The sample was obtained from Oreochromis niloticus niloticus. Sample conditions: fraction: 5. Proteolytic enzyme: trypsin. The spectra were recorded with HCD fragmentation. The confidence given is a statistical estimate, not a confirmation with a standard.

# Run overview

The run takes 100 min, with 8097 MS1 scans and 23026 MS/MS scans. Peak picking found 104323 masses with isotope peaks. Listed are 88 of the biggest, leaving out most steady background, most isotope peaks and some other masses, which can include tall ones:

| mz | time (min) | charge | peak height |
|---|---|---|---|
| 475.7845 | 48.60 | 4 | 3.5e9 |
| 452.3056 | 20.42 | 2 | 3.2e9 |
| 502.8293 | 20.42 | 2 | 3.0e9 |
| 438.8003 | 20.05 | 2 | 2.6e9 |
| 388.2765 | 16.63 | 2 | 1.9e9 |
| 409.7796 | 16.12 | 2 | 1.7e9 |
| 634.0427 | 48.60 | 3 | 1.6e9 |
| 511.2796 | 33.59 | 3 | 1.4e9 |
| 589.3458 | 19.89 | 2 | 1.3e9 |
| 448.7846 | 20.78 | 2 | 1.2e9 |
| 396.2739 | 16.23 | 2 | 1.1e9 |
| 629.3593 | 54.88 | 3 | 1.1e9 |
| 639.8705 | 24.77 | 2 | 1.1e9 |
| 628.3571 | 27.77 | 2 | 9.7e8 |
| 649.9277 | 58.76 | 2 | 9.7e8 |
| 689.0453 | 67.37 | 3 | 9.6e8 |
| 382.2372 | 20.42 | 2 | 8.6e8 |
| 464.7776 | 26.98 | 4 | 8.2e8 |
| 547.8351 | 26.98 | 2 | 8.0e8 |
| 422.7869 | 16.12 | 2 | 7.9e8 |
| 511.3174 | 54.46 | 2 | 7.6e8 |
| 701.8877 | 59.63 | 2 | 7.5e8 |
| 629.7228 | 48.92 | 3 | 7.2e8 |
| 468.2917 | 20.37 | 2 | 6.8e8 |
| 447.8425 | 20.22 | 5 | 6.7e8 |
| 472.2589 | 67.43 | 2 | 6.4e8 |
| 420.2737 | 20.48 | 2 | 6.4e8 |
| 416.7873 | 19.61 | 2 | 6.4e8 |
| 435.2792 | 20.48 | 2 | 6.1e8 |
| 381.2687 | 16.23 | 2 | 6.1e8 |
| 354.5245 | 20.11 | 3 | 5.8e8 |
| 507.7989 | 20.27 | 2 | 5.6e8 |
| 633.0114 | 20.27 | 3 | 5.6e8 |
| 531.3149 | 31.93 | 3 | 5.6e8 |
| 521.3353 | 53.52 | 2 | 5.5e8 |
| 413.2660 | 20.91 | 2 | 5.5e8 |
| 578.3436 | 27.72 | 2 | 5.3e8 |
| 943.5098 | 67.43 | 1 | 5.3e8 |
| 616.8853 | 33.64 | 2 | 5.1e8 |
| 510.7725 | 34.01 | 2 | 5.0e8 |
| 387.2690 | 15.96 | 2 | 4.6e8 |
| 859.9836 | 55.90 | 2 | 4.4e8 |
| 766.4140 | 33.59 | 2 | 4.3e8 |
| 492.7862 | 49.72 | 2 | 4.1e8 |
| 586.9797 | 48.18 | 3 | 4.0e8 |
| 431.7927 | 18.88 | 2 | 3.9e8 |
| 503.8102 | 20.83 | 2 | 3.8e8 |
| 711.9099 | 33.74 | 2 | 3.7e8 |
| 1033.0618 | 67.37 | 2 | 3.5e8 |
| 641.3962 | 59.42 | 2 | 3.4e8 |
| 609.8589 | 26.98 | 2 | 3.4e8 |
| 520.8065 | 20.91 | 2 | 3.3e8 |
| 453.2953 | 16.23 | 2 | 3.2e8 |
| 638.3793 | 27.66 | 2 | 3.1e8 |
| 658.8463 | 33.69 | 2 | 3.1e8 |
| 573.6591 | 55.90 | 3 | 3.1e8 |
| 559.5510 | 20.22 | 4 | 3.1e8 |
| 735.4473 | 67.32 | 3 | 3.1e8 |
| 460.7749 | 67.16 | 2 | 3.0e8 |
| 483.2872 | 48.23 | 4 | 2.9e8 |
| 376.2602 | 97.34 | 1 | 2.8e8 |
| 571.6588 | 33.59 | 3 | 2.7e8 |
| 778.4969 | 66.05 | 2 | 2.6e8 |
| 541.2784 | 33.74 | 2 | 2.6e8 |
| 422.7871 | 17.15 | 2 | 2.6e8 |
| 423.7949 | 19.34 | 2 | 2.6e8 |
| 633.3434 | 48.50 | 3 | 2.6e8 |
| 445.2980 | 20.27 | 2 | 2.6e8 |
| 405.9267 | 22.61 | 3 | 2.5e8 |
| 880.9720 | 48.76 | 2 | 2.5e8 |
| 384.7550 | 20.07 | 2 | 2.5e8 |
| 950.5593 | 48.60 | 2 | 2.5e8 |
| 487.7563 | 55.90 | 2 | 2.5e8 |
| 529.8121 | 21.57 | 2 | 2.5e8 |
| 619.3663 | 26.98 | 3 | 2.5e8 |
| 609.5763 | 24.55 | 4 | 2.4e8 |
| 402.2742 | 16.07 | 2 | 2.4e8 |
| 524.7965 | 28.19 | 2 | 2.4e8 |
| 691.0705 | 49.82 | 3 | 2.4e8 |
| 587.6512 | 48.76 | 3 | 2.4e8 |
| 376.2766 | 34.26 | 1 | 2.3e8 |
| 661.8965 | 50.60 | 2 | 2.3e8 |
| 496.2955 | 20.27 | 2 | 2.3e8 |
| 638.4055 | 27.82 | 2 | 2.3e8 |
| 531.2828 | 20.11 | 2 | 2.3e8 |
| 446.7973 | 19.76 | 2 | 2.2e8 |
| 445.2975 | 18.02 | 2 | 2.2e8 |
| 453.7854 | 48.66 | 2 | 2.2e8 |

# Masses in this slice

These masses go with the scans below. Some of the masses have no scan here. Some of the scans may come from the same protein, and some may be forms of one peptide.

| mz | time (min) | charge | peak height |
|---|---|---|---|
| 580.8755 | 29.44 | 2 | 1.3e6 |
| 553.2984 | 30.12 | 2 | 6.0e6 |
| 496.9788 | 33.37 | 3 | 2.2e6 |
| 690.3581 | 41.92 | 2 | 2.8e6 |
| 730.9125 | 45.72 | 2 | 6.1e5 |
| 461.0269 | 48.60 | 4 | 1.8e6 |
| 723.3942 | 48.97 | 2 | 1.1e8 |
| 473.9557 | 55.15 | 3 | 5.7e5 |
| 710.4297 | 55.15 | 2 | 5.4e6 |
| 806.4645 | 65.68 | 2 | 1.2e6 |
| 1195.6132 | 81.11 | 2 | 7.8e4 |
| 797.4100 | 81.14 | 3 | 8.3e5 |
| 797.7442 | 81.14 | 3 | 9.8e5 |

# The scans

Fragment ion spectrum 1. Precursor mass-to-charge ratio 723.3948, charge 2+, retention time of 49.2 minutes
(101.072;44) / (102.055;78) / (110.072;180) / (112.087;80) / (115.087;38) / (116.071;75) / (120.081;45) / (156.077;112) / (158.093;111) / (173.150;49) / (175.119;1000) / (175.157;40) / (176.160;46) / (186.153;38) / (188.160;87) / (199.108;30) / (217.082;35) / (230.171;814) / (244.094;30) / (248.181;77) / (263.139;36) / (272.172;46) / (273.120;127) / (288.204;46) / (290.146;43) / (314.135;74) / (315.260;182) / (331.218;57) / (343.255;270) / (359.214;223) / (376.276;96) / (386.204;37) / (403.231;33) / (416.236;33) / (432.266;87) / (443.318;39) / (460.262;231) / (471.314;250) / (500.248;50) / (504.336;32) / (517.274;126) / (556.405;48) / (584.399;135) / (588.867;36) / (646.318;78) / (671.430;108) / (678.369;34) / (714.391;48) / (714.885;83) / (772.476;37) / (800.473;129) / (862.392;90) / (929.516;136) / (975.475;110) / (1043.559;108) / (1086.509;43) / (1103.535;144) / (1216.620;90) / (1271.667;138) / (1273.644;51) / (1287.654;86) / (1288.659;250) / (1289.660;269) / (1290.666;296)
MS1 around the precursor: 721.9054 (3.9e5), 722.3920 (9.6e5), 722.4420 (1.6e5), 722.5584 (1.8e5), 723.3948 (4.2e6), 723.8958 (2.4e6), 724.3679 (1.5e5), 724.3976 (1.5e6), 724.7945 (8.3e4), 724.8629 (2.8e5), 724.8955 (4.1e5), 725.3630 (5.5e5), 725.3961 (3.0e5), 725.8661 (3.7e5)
Best match: [TMT6plex]-LQLSEENLDR
Probability correct: 99%
Next best: none close
Identified fragments: 101.072 is immonium Q | 102.055 is immonium E | 112.087 is immonium R-NH3 | 158.093 is y1-NH3+ | 175.119 is y1+ | 217.082 is internal-SE | 230.171 is cleaved tag | 244.094 is internal-EN | 273.120 is y2-NH3+ | 290.146 is y2+ | 315.260 is a1+ | 343.255 is b1+ | 386.204 is y3-NH3+ | 403.231 is y3+ | 443.318 is a2+ | 471.314 is b2+ | 500.248 is y4-NH3+ | 517.274 is y4+ | 556.405 is a3+ | 584.399 is b3+ | 646.318 is y5+ | 671.430 is b4+ | 714.391 is p-H2O++ | 714.885 is p-NH3++ | 772.476 is a5+ | 800.473 is b5+ | 862.392 is y7+ | 929.516 is b6+ | 975.475 is y8+ | 1043.559 is b7+ | 1086.509 is y9-NH3+ | 1103.535 is y9+ | 1271.667 is b9+

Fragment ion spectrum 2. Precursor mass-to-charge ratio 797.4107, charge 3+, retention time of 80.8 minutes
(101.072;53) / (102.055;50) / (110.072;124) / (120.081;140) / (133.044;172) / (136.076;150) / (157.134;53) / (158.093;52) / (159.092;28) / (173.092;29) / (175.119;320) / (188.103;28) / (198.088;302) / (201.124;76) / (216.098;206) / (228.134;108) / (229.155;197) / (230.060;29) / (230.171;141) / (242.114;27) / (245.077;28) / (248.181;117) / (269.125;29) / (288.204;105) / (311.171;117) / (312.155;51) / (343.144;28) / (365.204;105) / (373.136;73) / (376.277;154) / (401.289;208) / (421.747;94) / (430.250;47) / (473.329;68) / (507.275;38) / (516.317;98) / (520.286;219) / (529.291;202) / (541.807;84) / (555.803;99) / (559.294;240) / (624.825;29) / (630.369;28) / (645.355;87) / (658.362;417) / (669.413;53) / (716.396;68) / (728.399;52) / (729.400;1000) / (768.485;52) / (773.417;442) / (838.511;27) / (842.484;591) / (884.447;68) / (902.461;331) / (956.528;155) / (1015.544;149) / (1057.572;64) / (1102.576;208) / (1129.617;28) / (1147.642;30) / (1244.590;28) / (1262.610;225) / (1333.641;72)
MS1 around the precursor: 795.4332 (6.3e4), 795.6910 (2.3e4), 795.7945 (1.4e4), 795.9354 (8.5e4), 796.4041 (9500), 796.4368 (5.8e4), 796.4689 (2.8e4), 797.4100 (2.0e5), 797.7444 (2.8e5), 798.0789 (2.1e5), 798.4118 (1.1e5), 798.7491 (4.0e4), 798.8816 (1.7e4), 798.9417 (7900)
Best match: [TMT6plex]-AEEVAINTAC[Carbamidomethyl]SLEGAEDIIR
Probability correct: 99%
Next best: none close
Identified fragments: 102.055 is immonium E | 133.044 is immonium C(cam) | 158.093 is y1-NH3+ | 173.092 is internal-TA | 175.119 is y1+ | 188.103 is internal-NT-CO | 198.088 is internal-NT-H2O | 201.124 is internal-SL | 216.098 is internal-NT | 228.134 is internal-IN | 230.171 is cleaved tag | 245.077 is internal-ED | 288.204 is y2+ | 373.136 is internal-GAED | 401.289 is y3+ | 430.250 is b2+ | 516.317 is y4+ | 559.294 is b3+ | 630.369 is a4+ | 645.355 is y5+ | 658.362 is b4+ | 716.396 is y6+ | 729.400 is b5+ | 773.417 is y7+ | 842.484 is b6+ | 884.447 is y8-H2O+ | 902.461 is y8+ | 956.528 is b7+ | 1015.544 is y9+ | 1057.572 is b8+ | 1102.576 is y10+ | 1244.590 is y11-H2O+ | 1262.610 is y11+ | 1333.641 is y12+

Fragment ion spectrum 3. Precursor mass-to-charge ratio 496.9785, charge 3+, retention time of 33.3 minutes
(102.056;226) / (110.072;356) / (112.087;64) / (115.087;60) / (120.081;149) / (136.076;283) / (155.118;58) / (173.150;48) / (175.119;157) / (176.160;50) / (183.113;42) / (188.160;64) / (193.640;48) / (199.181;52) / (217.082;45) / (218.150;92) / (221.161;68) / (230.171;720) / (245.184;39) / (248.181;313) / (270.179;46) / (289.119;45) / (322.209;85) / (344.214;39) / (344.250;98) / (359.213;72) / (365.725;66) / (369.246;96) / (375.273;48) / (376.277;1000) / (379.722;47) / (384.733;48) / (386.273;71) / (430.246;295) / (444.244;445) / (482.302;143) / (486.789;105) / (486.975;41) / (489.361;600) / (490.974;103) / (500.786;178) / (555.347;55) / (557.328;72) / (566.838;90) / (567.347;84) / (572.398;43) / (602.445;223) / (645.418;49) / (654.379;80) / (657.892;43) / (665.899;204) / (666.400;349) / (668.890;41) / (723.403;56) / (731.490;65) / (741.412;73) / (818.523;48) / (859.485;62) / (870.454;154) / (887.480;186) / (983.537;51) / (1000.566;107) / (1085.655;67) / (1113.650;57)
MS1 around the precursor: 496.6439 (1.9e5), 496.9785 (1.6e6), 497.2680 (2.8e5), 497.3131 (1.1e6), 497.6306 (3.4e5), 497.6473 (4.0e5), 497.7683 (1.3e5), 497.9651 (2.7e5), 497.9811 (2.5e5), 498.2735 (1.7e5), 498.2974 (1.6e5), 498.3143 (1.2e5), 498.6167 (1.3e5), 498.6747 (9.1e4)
Best match: [TMT6plex]-RPTSSELLK[TMT6plex]
Probability correct: 99%
Next best: none close
Identified fragments: 102.056 is immonium E | 112.087 is immonium R-NH3 | 193.640 is b1++ | 217.082 is internal-SE | 230.171 is cleaved tag | 245.184 is y2++ | 376.277 is y1+ | 379.722 is b5++ | 386.273 is b1+ | 444.244 is b6++ | 489.361 is y2+ | 490.974 is p-H2O+++ | 500.786 is b7++ | 557.328 is b8++ | 567.347 is b3-NH3+ | 602.445 is y3+ | 654.379 is b4-NH3+ | 731.490 is y4+ | 741.412 is b5-NH3+ | 818.523 is y5+ | 859.485 is a6+ | 870.454 is b6-NH3+ | 887.480 is b6+ | 983.537 is b7-NH3+ | 1000.566 is b7+ | 1085.655 is a8+ | 1113.650 is b8+

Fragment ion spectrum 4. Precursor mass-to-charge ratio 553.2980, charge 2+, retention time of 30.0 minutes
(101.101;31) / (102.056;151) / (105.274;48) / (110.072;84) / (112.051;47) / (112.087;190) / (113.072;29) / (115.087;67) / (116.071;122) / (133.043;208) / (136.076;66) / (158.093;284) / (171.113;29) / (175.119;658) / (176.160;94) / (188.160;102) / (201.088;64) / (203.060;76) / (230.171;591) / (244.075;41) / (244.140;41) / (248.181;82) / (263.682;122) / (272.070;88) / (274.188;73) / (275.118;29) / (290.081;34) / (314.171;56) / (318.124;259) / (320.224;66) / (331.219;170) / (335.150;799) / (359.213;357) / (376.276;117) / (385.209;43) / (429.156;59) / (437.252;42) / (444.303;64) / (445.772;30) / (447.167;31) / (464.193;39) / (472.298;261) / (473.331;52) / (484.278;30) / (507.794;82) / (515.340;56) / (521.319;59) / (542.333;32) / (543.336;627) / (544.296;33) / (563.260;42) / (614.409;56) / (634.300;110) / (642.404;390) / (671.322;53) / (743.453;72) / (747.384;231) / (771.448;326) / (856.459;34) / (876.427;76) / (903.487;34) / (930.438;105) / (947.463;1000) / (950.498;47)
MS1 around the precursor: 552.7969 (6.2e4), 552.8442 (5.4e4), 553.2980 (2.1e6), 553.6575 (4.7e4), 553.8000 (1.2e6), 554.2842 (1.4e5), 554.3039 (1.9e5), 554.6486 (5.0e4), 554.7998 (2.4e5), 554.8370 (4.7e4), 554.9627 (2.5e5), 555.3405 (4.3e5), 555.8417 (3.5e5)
Best match: [TMT6plex]-ELAVEC[Carbamidomethyl]R
Probability correct: 99%
Next best: none close
Identified fragments: 102.056 is immonium E | 112.087 is immonium R-NH3 | 133.043 is immonium C(cam) | 158.093 is y1-NH3+ | 171.113 is internal-AV | 175.119 is y1+ | 230.171 is cleaved tag | 272.070 is internal-EC[Carbamidomethyl]-H2O | 290.081 is internal-EC[Carbamidomethyl] | 318.124 is y2-NH3+ | 331.219 is a1+ | 335.150 is y2+ | 359.213 is b1+ | 444.303 is a2+ | 447.167 is y3-NH3+ | 464.193 is y3+ | 472.298 is b2+ | 515.340 is a3+ | 543.336 is b3+ | 544.296 is p-H2O++ | 563.260 is y4+ | 614.409 is a4+ | 634.300 is y5+ | 642.404 is b4+ | 743.453 is a5+ | 747.384 is y6+ | 771.448 is b5+

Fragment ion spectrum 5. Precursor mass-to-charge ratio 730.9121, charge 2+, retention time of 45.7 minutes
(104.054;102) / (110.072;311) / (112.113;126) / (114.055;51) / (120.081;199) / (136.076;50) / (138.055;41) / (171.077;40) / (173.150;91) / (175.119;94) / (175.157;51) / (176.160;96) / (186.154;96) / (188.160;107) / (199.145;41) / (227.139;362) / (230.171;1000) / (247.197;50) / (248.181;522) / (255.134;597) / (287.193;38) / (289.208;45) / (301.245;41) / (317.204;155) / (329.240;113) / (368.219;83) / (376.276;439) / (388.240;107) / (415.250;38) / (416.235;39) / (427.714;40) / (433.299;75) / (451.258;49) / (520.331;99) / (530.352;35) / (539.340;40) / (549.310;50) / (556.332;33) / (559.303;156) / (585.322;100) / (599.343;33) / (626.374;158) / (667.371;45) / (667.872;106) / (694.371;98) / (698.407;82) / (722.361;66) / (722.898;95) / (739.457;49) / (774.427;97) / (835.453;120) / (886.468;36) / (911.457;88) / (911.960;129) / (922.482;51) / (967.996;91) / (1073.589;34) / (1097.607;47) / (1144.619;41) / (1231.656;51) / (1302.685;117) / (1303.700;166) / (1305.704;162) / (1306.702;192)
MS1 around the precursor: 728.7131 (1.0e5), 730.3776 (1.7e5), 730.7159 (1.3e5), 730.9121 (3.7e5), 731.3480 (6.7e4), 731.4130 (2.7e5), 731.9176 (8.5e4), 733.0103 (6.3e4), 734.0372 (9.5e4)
Best match: [TMT6plex]-SAGNYISYK[TMT6plex]
Probability correct: 99%
Next best: none close
Identified fragments: 136.076 is immonium Y | 230.171 is cleaved tag | 289.208 is a1+ | 317.204 is b1+ | 376.276 is y1+ | 388.240 is b2+ | 539.340 is y2+ | 559.303 is b4+ | 626.374 is y3+ | 694.371 is a5+ | 722.361 is b5+ | 739.457 is y4+ | 835.453 is b6+ | 922.482 is b7+ | 1073.589 is y7+ | 1144.619 is y8+

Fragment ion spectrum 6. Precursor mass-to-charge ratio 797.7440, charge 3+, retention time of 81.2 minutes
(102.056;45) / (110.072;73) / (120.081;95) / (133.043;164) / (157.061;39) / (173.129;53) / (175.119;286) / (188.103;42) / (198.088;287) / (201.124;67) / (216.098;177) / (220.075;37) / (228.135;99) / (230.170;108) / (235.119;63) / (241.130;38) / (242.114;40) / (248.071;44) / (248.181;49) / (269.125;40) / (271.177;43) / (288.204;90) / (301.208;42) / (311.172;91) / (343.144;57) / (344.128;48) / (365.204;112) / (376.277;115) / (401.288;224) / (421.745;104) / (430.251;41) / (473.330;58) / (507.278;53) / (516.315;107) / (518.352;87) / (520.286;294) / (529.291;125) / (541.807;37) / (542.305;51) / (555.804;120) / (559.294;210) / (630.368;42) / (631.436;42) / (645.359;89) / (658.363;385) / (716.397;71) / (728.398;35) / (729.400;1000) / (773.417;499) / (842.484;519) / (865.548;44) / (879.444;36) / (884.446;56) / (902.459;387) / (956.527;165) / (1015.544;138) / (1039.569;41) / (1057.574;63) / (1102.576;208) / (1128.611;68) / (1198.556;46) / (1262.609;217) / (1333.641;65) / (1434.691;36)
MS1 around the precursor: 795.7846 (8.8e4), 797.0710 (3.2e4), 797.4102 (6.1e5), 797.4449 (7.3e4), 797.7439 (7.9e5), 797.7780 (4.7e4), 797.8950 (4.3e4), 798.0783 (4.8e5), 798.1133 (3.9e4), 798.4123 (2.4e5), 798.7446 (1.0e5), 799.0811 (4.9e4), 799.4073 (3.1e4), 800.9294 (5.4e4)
Best match: [TMT6plex]-AEEVAINTAC[Carbamidomethyl]SLEGAEDIIR selected as M+1
Probability correct: 99%
Next best: none close
Identified fragments: 102.056 is immonium E | 133.043 is immonium C(cam) | 173.129 is internal-SL-CO | 175.119 is y1+ | 188.103 is internal-NT-CO | 198.088 is internal-NT-H2O | 201.124 is internal-SL | 216.098 is internal-NT | 220.075 is internal-C[Carbamidomethyl]S-CO | 228.135 is internal-IN | 230.170 is cleaved tag | 248.071 is internal-C[Carbamidomethyl]S | 271.177 is y2-NH3+ | 288.204 is y2+ | 301.208 is b1+ | 401.288 is y3+ | 430.251 is b2+ | 516.315 is y4+ | 559.294 is b3+ | 630.368 is a4+ | 645.359 is y5+ | 658.363 is b4+ | 716.397 is y6+ | 729.400 is b5+ | 773.417 is y7+ | 842.484 is b6+ | 884.446 is y8-H2O+ | 902.459 is y8+ | 956.527 is b7+ | 1015.544 is y9+ | 1039.569 is b8-H2O+ | 1057.574 is b8+ | 1102.576 is y10+ | 1128.611 is b9+ | 1262.609 is y11+ | 1333.641 is y12+ | 1434.691 is y13+

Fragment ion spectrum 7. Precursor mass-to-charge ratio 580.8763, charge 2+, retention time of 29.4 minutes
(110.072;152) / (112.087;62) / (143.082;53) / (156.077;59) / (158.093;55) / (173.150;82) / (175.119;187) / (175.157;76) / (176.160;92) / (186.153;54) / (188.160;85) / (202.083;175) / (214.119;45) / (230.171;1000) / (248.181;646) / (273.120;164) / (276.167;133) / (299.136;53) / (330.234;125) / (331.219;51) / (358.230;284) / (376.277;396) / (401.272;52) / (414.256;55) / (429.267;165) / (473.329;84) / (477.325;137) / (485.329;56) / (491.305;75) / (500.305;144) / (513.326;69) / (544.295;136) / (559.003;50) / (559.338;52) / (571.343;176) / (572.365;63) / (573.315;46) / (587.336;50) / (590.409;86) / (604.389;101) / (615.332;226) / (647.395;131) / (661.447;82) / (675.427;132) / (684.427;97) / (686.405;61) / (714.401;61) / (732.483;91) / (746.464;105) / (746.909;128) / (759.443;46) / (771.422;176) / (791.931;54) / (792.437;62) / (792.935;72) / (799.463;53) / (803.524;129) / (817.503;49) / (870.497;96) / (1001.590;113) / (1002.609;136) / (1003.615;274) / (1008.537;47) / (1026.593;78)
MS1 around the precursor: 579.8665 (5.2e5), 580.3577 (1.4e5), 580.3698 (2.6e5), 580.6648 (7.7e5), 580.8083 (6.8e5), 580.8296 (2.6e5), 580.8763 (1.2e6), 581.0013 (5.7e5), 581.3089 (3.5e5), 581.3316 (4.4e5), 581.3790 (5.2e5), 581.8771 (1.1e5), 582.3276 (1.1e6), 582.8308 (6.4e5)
Best match: [TMT6plex]-QAAALTK[TMT6plex]
Probability correct: 99%
Next best: none close
Identified fragments: 214.119 is internal-AAA | 230.171 is cleaved tag | 330.234 is a1+ | 358.230 is b1+ | 376.277 is y1+ | 401.272 is a2+ | 429.267 is b2+ | 477.325 is y2+ | 500.305 is b3+ | 571.343 is b4+ | 572.365 is p-NH3++ | 590.409 is y3+ | 661.447 is y4+ | 684.427 is b5+ | 732.483 is y5+ | 803.524 is y6+

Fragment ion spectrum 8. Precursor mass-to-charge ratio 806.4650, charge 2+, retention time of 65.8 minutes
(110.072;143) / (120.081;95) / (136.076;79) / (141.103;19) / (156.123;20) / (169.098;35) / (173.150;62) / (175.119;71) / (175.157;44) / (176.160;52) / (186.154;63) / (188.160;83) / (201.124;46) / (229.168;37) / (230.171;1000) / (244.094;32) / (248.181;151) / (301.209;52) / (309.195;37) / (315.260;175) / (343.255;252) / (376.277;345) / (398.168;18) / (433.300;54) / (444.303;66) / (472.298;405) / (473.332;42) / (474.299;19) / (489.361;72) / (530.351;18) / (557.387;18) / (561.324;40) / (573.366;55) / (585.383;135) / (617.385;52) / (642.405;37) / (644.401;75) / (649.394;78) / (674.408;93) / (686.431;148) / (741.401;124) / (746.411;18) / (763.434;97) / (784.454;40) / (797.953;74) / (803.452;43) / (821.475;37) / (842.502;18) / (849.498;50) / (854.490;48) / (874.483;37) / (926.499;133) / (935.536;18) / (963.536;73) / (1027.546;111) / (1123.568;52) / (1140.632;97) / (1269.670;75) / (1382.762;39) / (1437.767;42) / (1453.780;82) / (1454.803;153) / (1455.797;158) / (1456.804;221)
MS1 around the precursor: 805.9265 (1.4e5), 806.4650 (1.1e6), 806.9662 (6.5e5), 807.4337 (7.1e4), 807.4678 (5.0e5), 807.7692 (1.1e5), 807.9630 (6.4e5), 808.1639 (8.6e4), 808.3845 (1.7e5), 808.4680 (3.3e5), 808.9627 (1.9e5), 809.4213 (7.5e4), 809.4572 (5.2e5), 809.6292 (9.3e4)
Best match: [TMT6plex]-LELTYNC[Carbamidomethyl]LK[TMT6plex]
Probability correct: 99%
Next best: none close
Identified fragments: 136.076 is immonium Y | 230.171 is cleaved tag | 315.260 is a1+ | 343.255 is b1+ | 376.277 is y1+ | 444.303 is a2+ | 472.298 is b2+ | 489.361 is y2+ | 557.387 is a3+ | 585.383 is b3+ | 649.394 is y3+ | 686.431 is b4+ | 746.411 is y4-NH3+ | 763.434 is y4+ | 797.953 is p-NH3++ | 849.498 is b5+ | 926.499 is y5+ | 935.536 is a6+ | 963.536 is b6+ | 1027.546 is y6+ | 1123.568 is b7+ | 1140.632 is y7+ | 1269.670 is y8+

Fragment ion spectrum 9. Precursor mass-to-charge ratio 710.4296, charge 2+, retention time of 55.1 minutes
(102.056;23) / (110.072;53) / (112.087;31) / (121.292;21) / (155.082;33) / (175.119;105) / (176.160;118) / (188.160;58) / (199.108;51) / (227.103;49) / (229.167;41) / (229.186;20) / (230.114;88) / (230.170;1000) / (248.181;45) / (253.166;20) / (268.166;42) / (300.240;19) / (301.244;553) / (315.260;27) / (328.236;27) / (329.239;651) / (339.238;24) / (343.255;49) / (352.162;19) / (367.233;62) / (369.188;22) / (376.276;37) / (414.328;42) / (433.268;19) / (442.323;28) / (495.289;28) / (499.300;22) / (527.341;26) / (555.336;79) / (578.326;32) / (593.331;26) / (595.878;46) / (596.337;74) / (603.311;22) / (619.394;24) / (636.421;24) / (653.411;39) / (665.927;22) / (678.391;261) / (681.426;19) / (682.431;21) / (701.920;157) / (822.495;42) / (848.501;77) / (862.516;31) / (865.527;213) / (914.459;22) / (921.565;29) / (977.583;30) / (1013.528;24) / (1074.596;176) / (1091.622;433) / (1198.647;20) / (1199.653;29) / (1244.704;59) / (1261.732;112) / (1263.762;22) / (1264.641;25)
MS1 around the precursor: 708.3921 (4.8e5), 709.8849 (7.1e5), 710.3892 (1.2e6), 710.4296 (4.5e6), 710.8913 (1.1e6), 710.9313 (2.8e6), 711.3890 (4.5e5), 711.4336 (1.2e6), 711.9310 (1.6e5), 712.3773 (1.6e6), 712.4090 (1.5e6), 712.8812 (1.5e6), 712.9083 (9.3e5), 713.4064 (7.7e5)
Best match: [TMT6plex]-VPEPGLVIRPN
Probability correct: 95%
Next best: none close
Identified fragments: 102.056 is immonium E | 112.087 is immonium R-NH3 | 155.082 is internal-PG | 199.108 is internal-PE-CO | 227.103 is internal-PE | 230.114 is y2+ | 230.170 is cleaved tag | 268.166 is internal-PGL | 301.244 is a1+ | 329.239 is b1+ | 367.233 is internal-PGLV | 369.188 is y3-NH3+ | 433.268 is y8++ | 499.300 is y4+ | 527.341 is a3+ | 555.336 is b3+ | 593.331 is internal-PEPGLV | 595.878 is b9++ | 636.421 is internal-PGLVIR | 701.920 is p-NH3++ | 822.495 is b6+ | 848.501 is y8-NH3+ | 865.527 is y8+ | 921.565 is b7+ | 1074.596 is y10-NH3+ | 1091.622 is y10+

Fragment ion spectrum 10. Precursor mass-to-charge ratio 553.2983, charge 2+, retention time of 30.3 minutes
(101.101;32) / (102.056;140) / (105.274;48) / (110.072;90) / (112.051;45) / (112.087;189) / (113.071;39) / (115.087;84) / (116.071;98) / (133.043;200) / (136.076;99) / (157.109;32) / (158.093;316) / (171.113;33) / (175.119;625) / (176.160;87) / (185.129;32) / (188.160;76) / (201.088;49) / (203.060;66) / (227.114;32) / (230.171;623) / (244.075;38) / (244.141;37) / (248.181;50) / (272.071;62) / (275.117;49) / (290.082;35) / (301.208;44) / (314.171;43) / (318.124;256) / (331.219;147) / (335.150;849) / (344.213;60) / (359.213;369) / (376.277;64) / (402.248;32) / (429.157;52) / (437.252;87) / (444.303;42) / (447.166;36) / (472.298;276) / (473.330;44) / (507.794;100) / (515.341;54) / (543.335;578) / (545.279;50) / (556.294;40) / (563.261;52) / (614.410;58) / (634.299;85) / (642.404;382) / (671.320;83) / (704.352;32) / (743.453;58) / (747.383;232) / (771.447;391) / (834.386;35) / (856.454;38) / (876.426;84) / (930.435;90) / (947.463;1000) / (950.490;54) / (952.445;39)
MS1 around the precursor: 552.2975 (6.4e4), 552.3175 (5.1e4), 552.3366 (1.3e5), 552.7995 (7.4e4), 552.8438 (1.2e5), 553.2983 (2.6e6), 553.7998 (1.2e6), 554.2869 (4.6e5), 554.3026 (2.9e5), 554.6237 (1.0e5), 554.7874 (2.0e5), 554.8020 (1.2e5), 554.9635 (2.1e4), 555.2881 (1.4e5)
The same precursor as scan 4 and at about the same time. Shared peaks include scan 4's b3+, b4+, b5+, y1+, y2+, y4+, y5+ and y6+.
Best match: [TMT6plex]-ELAVEC[Carbamidomethyl]R
Probability correct: 99%
Next best: none close
Identified fragments: 102.056 is immonium E | 112.087 is immonium R-NH3 | 133.043 is immonium C(cam) | 157.109 is y1-H2O+ | 158.093 is y1-NH3+ | 171.113 is internal-AV | 175.119 is y1+ | 185.129 is internal-LA | 230.171 is cleaved tag | 272.071 is internal-EC[Carbamidomethyl]-H2O | 290.082 is internal-EC[Carbamidomethyl] | 318.124 is y2-NH3+ | 331.219 is a1+ | 335.150 is y2+ | 359.213 is b1+ | 444.303 is a2+ | 447.166 is y3-NH3+ | 472.298 is b2+ | 515.341 is a3+ | 543.335 is b3+ | 563.261 is y4+ | 614.410 is a4+ | 634.299 is y5+ | 642.404 is b4+ | 743.453 is a5+ | 747.383 is y6+ | 771.447 is b5+

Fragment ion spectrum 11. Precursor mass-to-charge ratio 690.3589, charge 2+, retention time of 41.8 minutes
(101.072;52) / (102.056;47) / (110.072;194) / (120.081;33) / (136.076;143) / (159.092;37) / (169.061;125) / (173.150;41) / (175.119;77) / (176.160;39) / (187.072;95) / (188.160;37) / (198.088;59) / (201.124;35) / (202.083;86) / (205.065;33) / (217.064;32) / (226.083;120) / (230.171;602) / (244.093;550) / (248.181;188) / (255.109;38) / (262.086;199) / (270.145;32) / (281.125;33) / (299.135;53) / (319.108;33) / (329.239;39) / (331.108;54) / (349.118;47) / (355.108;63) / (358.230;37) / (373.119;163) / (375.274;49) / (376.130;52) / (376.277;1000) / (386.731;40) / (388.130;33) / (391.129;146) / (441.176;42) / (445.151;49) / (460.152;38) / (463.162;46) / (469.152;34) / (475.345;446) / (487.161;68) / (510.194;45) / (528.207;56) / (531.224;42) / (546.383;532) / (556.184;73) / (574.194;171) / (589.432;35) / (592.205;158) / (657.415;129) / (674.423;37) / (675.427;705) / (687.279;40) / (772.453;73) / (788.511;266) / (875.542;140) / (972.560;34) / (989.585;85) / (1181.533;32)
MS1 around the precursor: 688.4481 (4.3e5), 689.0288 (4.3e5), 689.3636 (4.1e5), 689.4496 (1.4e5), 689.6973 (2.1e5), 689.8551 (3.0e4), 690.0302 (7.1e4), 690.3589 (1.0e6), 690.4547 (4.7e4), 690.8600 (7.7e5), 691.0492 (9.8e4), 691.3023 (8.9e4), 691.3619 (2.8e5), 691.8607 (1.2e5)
Best match: [Acetyl]-SGGM[Oxidation]NSIEAVK[TMT6plex]
Probability correct: 99%
Next best: none close
Identified fragments: 102.056 is a1+ | 169.061 is b2-H2O+ | 187.072 is b2+ | 201.124 is internal-SI | 202.083 is internal-NS | 205.065 is internal-GM[Oxidation] | 226.083 is b3-H2O+ | 230.171 is cleaved tag | 244.093 is b3+ | 262.086 is internal-M[Oxidation]N | 319.108 is internal-GM[Oxidation]N | 331.108 is internal-M[Oxidation]NS-H2O | 349.118 is internal-M[Oxidation]NS | 373.119 is b4-H2O+ | 376.130 is internal-GGM[Oxidation]N | 376.277 is y1+ | 391.129 is b4+ | 441.176 is b5-CH4SO+ | 475.345 is y2+ | 487.161 is b5-H2O+ | 528.207 is b6-CH4SO+ | 546.383 is y3+ | 574.194 is b6-H2O+ | 592.205 is b6+ | 657.415 is y4-H2O+ | 675.427 is y4+ | 687.279 is b7-H2O+ | 788.511 is y5+ | 875.542 is y6+ | 972.560 is y7-NH3+ | 989.585 is y7+

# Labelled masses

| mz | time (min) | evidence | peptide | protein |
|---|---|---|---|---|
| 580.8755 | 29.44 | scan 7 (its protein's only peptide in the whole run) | [TMT6plex]-QAAALTK[TMT6plex] | LAMTOR5 (rests on one peptide) |
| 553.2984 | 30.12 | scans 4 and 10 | [TMT6plex]-ELAVEC[Carbamidomethyl]R | atp1b3a |
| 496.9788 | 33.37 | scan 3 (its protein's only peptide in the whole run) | [TMT6plex]-RPTSSELLK[TMT6plex] | oxsr1b (rests on one peptide) |
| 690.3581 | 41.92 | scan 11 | [Acetyl]-SGGM[Oxidation]NSIEAVK[TMT6plex] | Uncharacterized protein (A0A669C855) |
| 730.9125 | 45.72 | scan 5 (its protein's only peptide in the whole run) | [TMT6plex]-SAGNYISYK[TMT6plex] | Si:dkey-93h22.7 (A0A669DKJ5) (rests on one peptide) |
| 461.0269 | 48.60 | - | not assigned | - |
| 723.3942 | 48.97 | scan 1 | [TMT6plex]-LQLSEENLDR | Uncharacterized protein (A0A669C855) |
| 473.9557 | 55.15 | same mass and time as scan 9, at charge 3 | [TMT6plex]-VPEPGLVIRPN | atp1b3a |
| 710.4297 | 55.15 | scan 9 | [TMT6plex]-VPEPGLVIRPN | atp1b3a |
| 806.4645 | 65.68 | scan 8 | [TMT6plex]-LELTYNC[Carbamidomethyl]LK[TMT6plex] | L-rhamnose-binding lectin SML (A0A223SEE0) |
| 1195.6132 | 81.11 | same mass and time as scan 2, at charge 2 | [TMT6plex]-AEEVAINTAC[Carbamidomethyl]SLEGAEDIIR | L-rhamnose-binding lectin SML (A0A223SEE0) |
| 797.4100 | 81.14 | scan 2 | [TMT6plex]-AEEVAINTAC[Carbamidomethyl]SLEGAEDIIR | L-rhamnose-binding lectin SML (A0A223SEE0) |
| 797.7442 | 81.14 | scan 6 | [TMT6plex]-AEEVAINTAC[Carbamidomethyl]SLEGAEDIIR selected as M+1 | L-rhamnose-binding lectin SML (A0A223SEE0) |

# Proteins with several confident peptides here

- Scans 1 and 11: 2 peptides of Uncharacterized protein (LOC100708478, A0A669C855). These scans cover residues 2-12 and 57-66 of its 242 residues.
- Scans 2, 6 and 8: 2 peptides of L-rhamnose-binding lectin SML (LOC102078249, A0A223SEE0). These scans cover residues 78-97 and 221-229 of its 233 residues.
- Scans 4, 9 and 10: 2 peptides of Sodium/potassium-transporting ATPase subunit beta (atp1b3a, A0A669BGZ2). These scans cover residues 77-87 and 245-251 of its 278 residues.